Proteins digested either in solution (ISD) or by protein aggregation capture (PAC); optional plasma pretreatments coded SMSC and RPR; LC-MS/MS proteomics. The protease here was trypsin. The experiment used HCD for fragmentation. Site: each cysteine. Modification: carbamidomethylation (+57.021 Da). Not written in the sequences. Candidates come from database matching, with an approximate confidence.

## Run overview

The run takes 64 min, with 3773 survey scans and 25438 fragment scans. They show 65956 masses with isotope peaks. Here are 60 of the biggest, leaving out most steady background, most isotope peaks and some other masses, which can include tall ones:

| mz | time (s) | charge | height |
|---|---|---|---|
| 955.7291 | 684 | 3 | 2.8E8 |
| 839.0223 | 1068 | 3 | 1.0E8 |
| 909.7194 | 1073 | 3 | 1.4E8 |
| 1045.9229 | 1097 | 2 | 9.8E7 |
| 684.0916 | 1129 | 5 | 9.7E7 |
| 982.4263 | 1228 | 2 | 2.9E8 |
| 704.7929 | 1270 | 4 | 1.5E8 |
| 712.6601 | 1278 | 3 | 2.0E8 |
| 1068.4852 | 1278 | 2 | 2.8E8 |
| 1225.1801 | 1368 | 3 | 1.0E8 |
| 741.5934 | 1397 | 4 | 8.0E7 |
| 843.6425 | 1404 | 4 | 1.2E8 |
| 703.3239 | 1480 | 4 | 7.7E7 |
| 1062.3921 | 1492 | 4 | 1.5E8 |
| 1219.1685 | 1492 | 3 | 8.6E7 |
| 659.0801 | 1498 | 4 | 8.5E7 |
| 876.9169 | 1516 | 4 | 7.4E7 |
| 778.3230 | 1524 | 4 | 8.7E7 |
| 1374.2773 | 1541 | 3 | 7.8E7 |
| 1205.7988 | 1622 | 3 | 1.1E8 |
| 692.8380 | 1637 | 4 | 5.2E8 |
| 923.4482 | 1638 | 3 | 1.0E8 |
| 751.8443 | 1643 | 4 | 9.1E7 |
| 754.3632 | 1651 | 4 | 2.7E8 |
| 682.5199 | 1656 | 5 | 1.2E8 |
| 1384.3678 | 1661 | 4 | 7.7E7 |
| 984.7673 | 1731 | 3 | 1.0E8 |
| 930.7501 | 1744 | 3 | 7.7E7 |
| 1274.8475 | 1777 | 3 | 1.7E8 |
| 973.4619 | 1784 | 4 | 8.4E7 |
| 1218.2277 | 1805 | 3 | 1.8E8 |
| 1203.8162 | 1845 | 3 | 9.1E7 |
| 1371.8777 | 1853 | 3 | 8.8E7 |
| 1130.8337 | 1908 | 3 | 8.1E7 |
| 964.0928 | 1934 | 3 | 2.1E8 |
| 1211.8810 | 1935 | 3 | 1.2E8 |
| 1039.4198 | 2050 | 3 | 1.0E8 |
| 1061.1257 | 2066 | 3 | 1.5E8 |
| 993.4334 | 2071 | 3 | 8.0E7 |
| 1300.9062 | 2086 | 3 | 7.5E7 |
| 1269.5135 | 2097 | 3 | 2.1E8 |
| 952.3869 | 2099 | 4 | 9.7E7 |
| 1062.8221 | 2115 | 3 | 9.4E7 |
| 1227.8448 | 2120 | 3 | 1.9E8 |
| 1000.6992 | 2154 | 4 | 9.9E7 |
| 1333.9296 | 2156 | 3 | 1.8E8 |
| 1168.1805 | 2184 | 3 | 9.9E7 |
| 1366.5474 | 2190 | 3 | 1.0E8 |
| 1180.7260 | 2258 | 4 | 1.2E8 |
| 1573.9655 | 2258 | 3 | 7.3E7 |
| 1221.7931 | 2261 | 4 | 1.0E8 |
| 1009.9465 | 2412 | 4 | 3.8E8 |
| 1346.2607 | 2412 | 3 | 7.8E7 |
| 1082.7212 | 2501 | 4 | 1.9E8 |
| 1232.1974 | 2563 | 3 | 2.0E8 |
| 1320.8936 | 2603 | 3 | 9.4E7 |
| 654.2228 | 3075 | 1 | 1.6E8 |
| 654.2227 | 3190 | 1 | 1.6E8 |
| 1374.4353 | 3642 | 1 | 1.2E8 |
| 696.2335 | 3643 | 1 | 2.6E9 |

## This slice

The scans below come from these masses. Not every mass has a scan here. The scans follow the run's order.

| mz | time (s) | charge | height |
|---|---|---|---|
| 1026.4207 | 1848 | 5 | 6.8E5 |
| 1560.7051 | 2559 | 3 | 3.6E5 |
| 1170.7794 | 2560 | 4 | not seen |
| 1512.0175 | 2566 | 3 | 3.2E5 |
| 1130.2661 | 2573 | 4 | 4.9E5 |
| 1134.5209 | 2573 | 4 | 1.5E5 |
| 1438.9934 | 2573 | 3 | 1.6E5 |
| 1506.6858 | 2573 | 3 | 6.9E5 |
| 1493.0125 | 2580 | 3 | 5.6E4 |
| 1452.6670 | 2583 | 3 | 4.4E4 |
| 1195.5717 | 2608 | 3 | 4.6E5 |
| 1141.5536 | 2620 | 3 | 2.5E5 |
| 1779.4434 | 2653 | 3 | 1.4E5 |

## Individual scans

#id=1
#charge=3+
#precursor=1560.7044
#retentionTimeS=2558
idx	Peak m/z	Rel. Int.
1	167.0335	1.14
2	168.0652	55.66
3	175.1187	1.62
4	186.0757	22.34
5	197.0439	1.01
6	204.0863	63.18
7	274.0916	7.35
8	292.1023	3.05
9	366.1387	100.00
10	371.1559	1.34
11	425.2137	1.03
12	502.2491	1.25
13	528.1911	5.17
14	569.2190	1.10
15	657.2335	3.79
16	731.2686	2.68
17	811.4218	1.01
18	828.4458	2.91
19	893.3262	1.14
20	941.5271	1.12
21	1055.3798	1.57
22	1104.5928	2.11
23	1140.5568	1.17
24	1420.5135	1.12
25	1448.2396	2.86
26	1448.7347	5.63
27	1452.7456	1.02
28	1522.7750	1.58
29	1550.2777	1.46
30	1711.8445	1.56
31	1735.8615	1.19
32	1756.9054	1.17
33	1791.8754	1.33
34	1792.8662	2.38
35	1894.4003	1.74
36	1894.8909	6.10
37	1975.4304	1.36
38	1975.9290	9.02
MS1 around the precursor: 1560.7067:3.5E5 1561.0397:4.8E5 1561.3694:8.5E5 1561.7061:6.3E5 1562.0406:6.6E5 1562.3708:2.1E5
Fragment matches:
175.12	y1
425.21	y3
502.25	b5
828.45	b8
941.53	b9
1104.59	b10
371.16	b4-H2O
811.42	b8-NH3
168.07	ox HexNAc-2H2O
186.08	ox HexNAc-H2O
204.09	ox HexNAc
366.14	ox HexHexNAc
528.19	ox Hex2HexNAc
1448.24	Y1^2
1792.87	Y5^2
1448.73	Y1^2+i
Possible identities:
1) SDSVILNVLYGPDAPTISPLNTSYR plus an N-glycan near 1988 Da; its composition is open [highly likely, 90%]

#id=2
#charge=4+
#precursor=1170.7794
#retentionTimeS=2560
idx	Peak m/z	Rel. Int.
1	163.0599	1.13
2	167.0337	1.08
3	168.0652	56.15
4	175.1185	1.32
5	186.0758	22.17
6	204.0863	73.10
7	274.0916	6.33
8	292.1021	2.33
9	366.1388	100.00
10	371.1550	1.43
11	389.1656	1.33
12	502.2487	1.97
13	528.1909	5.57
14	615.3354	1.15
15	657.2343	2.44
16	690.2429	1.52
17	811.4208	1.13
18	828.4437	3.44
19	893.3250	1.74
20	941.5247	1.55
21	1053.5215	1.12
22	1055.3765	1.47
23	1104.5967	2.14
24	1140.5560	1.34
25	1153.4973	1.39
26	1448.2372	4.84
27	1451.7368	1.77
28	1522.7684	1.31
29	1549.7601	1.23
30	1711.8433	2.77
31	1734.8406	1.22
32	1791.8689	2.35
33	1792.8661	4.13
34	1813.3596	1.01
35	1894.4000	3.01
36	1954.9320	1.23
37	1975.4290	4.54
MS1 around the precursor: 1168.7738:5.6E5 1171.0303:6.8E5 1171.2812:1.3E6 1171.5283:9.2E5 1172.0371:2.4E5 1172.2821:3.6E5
Fragment matches:
175.12	y1
389.17	b4
502.25	b5
615.34	b6
828.44	b8
941.52	b9
1104.60	b10
1734.84	y16-NH3
371.16	b4-H2O
811.42	b8-NH3
168.07	ox HexNAc-2H2O
186.08	ox HexNAc-H2O
204.09	ox HexNAc
366.14	ox HexHexNAc
528.19	ox Hex2HexNAc
1448.24	Y1^2
1549.76	Y2^2
Possible identities:
1) SDSVILNVLYGPDAPTISPLNTSYR carrying about 1988 Da of N-glycan of unsettled composition [highly likely, 90%]

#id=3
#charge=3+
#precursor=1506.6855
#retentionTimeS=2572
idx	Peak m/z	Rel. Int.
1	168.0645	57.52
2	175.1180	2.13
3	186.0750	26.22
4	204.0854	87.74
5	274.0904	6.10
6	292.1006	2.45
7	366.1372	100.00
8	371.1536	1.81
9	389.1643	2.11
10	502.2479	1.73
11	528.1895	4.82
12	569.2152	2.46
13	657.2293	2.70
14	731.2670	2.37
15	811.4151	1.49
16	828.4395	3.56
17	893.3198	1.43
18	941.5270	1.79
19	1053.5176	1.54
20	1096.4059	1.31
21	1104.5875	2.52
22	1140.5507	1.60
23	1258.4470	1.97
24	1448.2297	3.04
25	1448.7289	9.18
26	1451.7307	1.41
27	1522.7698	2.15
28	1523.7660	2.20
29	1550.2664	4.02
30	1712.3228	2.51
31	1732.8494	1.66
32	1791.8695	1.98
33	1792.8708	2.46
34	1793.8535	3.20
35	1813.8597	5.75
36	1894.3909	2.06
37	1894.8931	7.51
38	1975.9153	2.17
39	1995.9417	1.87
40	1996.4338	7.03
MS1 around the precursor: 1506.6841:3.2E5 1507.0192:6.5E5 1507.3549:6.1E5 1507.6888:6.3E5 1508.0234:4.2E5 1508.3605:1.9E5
Fragment matches: nothing assigned
Possible identities: unknown

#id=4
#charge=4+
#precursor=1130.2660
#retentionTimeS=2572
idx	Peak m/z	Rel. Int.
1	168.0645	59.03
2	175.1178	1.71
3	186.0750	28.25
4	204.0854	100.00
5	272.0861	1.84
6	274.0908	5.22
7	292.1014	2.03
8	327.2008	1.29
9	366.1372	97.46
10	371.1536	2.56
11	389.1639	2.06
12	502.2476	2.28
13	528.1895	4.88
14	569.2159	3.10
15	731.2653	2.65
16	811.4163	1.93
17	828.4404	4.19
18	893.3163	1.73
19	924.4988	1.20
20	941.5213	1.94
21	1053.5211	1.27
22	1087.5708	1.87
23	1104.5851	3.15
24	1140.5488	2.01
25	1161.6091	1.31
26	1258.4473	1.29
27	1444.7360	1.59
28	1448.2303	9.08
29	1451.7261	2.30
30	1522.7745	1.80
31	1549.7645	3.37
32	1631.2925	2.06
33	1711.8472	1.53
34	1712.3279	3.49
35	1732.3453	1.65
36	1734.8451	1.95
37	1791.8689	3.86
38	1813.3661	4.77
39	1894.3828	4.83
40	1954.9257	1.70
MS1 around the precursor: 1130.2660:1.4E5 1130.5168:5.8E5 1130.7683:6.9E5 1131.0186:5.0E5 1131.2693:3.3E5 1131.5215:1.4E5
Fragment matches:
175.12	y1
389.16	b4
502.25	b5
828.44	b8
941.52	b9
1104.59	b10
1161.61	b11
272.09	b3-H2O
371.15	b4-H2O
811.42	b8-NH3
924.50	b9-NH3
168.06	ox HexNAc-2H2O
186.08	ox HexNAc-H2O
204.09	ox HexNAc
366.14	ox HexHexNAc
528.19	ox Hex2HexNAc
1448.23	Y1^2
1549.76	Y2^2
327.20	LNV internal
Possible identities:
1) SDSVILNVLYGPDAPTISPLNTSYR plus an N-glycan near 1826 Da; its composition is open [highly likely, 90%]

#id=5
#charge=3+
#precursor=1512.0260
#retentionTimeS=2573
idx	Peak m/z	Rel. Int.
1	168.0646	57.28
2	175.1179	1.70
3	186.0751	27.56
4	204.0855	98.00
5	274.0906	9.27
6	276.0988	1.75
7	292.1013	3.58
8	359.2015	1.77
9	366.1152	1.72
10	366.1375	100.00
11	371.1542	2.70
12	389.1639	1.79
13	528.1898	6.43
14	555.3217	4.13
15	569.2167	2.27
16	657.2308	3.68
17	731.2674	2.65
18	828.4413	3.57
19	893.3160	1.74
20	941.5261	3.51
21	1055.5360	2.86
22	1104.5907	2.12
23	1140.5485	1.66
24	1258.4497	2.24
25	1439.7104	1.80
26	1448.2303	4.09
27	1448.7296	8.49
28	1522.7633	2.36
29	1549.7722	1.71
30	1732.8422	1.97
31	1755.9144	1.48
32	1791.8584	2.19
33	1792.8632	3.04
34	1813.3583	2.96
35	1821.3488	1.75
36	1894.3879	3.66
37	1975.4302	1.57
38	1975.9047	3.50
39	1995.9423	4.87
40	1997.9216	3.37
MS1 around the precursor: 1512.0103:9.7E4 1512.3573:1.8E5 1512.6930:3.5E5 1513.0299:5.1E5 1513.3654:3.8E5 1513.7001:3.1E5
Fragment matches:
175.12	y1
389.16	b4
828.44	b8
941.53	b9
1104.59	b10
1755.91	b17
371.15	b4-H2O
168.06	ox HexNAc-2H2O
186.08	ox HexNAc-H2O
204.09	ox HexNAc
274.09	ox NeuAc-H2O
292.10	ox NeuAc
366.14	ox HexHexNAc
528.19	ox Hex2HexNAc
657.23	ox HexHexNAcNeuAc
1448.23	Y1^2
1549.77	Y2^2
1448.73	Y1^2+i
Possible identities:
1) SDSVILNVLYGPDAPTISPLNTSYR, glycosylated (about 1841 Da of glycan, composition uncertain), taking the precursor as the M+1 isotope peak [highly likely, 90%]

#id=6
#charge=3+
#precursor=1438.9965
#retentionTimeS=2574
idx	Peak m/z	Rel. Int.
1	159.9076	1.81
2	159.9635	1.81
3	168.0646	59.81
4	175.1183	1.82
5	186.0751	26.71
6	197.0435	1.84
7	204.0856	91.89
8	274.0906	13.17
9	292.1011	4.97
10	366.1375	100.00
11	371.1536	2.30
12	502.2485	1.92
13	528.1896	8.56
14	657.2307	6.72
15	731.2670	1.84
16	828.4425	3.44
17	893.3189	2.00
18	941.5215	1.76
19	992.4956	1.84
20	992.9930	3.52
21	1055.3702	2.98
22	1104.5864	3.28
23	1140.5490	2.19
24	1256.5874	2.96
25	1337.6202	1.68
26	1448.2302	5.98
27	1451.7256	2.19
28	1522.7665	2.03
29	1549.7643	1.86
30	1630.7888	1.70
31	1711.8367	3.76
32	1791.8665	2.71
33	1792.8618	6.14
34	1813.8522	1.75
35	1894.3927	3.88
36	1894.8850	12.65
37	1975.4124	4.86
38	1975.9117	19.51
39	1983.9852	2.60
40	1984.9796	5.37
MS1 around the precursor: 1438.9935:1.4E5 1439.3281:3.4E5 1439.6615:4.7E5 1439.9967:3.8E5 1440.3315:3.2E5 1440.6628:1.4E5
Fragment matches:
175.12	y1
502.25	b5
828.44	b8
941.52	b9
1104.59	b10
371.15	b4-H2O
168.06	ox HexNAc-2H2O
186.08	ox HexNAc-H2O
204.09	ox HexNAc
366.14	ox HexHexNAc
528.19	ox Hex2HexNAc
1448.23	Y1^2
1549.76	Y2^2
1630.79	Y3^2
Possible identities:
1) SDSVILNVLYGPDAPTISPLNTSYR carrying about 1623 Da of N-glycan of unsettled composition [highly likely, 90%]

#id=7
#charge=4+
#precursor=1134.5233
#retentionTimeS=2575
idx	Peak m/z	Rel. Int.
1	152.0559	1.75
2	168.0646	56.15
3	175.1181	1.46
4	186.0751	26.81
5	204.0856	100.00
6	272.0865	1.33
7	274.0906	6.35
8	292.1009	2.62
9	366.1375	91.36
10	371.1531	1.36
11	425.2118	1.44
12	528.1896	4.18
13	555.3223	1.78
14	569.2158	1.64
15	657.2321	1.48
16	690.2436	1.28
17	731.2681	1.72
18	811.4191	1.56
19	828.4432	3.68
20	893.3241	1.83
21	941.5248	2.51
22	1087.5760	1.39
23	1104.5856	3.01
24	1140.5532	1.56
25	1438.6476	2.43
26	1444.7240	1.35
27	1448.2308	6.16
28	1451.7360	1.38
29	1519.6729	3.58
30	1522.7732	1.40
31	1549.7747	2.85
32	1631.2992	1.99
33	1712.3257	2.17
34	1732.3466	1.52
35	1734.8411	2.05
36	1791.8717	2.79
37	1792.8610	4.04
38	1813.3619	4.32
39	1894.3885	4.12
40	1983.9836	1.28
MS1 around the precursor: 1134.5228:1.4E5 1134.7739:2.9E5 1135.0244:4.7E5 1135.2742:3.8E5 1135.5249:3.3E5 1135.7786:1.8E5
Fragment matches:
175.12	y1
425.21	y3
828.44	b8
941.52	b9
1104.59	b10
1444.72	b14
272.09	b3-H2O
371.15	b4-H2O
811.42	b8-NH3
168.06	ox HexNAc-2H2O
186.08	ox HexNAc-H2O
204.09	ox HexNAc
274.09	ox NeuAc-H2O
292.10	ox NeuAc
366.14	ox HexHexNAc
528.19	ox Hex2HexNAc
657.23	ox HexHexNAcNeuAc
1448.23	Y1^2
1549.77	Y2^2
Possible identities:
1) SDSVILNVLYGPDAPTISPLNTSYR, glycosylated (about 1841 Da of glycan, composition uncertain), taking the precursor as the M+2 isotope peak [highly likely, 90%]

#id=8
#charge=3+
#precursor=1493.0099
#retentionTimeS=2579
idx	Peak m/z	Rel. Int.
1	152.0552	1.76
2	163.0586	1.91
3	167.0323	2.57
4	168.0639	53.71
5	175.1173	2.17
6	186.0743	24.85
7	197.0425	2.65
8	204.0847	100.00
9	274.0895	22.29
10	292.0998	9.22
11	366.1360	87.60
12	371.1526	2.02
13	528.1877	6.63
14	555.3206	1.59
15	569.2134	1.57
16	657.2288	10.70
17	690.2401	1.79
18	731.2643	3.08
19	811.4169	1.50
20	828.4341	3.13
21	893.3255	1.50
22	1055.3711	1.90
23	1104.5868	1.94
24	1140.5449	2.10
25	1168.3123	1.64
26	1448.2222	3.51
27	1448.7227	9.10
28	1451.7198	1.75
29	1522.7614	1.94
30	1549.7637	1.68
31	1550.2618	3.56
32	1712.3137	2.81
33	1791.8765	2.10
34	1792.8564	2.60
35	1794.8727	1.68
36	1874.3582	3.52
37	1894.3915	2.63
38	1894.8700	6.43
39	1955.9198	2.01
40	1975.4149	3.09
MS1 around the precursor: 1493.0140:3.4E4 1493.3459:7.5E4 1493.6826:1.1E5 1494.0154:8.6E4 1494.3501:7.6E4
Fragment matches: nothing assigned
Possible identities: no confident match

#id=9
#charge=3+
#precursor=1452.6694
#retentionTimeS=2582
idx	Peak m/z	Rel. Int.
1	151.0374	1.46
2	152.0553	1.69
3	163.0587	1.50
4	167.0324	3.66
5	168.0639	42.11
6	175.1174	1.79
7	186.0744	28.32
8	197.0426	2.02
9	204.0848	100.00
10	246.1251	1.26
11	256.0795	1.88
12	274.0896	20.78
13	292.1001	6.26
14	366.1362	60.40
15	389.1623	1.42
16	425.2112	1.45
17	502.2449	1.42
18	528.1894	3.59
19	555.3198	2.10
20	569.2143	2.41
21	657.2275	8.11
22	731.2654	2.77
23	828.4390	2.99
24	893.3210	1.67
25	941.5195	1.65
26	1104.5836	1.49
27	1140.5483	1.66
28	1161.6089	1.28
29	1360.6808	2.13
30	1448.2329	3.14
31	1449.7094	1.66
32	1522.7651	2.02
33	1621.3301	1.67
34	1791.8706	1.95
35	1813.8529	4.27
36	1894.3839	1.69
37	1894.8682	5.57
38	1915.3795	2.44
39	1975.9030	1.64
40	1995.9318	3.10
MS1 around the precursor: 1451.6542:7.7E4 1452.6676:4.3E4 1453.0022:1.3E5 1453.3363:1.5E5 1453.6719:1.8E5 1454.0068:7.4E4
Fragment matches: nothing assigned
Possible identities: unidentified

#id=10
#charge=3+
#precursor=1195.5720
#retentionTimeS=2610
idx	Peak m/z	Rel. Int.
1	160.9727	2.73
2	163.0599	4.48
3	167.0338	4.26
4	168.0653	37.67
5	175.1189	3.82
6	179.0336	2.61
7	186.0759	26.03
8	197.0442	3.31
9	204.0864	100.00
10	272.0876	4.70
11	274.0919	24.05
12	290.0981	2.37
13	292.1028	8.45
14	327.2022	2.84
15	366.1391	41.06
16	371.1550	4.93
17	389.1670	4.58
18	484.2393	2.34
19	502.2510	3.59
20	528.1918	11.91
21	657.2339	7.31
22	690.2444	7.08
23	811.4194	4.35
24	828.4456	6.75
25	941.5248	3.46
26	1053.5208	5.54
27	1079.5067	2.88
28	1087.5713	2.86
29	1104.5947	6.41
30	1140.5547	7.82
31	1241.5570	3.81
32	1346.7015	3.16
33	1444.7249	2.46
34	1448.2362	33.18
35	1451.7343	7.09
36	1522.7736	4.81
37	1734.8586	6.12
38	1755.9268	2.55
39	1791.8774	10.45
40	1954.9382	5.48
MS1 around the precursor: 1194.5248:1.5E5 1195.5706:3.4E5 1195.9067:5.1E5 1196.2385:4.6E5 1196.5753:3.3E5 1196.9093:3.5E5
Fragment matches:
175.12	y1
290.10	b3
389.17	b4
502.25	b5
828.45	b8
941.52	b9
1104.59	b10
1444.72	b14
1755.93	b17
272.09	b3-H2O
371.16	b4-H2O
484.24	b5-H2O
811.42	b8-NH3
1087.57	b10-NH3
168.07	ox HexNAc-2H2O
186.08	ox HexNAc-H2O
204.09	ox HexNAc
366.14	ox HexHexNAc
528.19	ox Hex2HexNAc
1346.70	Y0^2
1448.24	Y1^2
327.20	LNV internal
Possible identities:
1) SDSVILNVLYGPDAPTISPLNTSYR, glycosylated (about 892 Da of glycan, composition uncertain) [highly likely, 90%]

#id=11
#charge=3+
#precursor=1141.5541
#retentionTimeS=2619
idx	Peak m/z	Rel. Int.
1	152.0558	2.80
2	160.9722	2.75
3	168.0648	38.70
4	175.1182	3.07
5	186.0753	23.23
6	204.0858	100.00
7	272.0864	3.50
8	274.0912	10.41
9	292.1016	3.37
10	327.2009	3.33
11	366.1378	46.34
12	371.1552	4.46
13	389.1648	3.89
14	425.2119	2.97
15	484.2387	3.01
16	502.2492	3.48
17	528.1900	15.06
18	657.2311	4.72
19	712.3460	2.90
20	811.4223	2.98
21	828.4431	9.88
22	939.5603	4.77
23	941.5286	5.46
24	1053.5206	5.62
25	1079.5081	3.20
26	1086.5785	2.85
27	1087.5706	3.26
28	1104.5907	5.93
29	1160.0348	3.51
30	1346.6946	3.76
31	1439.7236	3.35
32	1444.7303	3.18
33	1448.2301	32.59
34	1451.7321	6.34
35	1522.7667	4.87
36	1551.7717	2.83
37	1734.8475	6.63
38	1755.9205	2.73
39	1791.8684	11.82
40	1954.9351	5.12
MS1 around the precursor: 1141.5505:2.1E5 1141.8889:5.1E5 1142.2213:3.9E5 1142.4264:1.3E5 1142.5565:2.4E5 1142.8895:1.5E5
Fragment matches:
175.12	y1
425.21	y3
389.16	b4
502.25	b5
828.44	b8
941.53	b9
1104.59	b10
1444.73	b14
1755.92	b17
272.09	b3-H2O
371.16	b4-H2O
484.24	b5-H2O
712.35	b7-NH3
811.42	b8-NH3
1086.58	b10-H2O
1087.57	b10-NH3
168.06	ox HexNAc-2H2O
186.08	ox HexNAc-H2O
204.09	ox HexNAc
366.14	ox HexHexNAc
528.19	ox Hex2HexNAc
1346.69	Y0^2
1448.23	Y1^2
327.20	LNV internal
Possible identities:
1) SDSVILNVLYGPDAPTISPLNTSYR plus an N-glycan near 730 Da; its composition is open [highly likely, 90%]

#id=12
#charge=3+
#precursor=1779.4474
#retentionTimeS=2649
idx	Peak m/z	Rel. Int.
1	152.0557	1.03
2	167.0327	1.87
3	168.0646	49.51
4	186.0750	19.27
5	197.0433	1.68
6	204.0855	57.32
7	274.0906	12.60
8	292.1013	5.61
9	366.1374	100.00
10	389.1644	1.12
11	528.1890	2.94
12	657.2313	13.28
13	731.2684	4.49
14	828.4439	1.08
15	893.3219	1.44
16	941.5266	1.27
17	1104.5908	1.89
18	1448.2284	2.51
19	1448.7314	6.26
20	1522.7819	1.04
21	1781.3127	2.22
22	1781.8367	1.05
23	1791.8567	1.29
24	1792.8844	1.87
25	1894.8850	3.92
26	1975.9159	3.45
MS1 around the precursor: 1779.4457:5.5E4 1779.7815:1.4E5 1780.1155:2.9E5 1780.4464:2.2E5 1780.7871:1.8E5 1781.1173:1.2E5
Fragment matches: nothing assigned
Possible identities: no confident match

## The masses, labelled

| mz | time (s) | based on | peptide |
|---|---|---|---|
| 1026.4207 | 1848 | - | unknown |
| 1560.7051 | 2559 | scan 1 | SDSVILNVLYGPDAPTISPLNTSYR with an N-glycan of about 1988 Da, composition not settled |
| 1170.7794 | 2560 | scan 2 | SDSVILNVLYGPDAPTISPLNTSYR with an N-glycan of about 1988 Da, composition not settled |
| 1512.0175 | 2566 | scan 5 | SDSVILNVLYGPDAPTISPLNTSYR, glycosylated (about 1841 Da of glycan, composition uncertain), taking the precursor as the M+1 isotope peak |
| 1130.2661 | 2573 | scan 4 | SDSVILNVLYGPDAPTISPLNTSYR carrying about 1826 Da of N-glycan of unsettled composition |
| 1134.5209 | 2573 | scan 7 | SDSVILNVLYGPDAPTISPLNTSYR carrying about 1841 Da of N-glycan of unsettled composition, taking the precursor as the M+2 isotope peak |
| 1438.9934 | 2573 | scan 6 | SDSVILNVLYGPDAPTISPLNTSYR, glycosylated (about 1623 Da of glycan, composition uncertain) |
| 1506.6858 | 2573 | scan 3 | unknown |
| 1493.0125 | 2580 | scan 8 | unknown |
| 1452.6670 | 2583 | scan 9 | unknown |
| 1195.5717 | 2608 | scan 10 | SDSVILNVLYGPDAPTISPLNTSYR carrying about 892 Da of N-glycan of unsettled composition |
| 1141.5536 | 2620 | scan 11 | SDSVILNVLYGPDAPTISPLNTSYR plus an N-glycan near 730 Da; its composition is open |
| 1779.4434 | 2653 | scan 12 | unknown |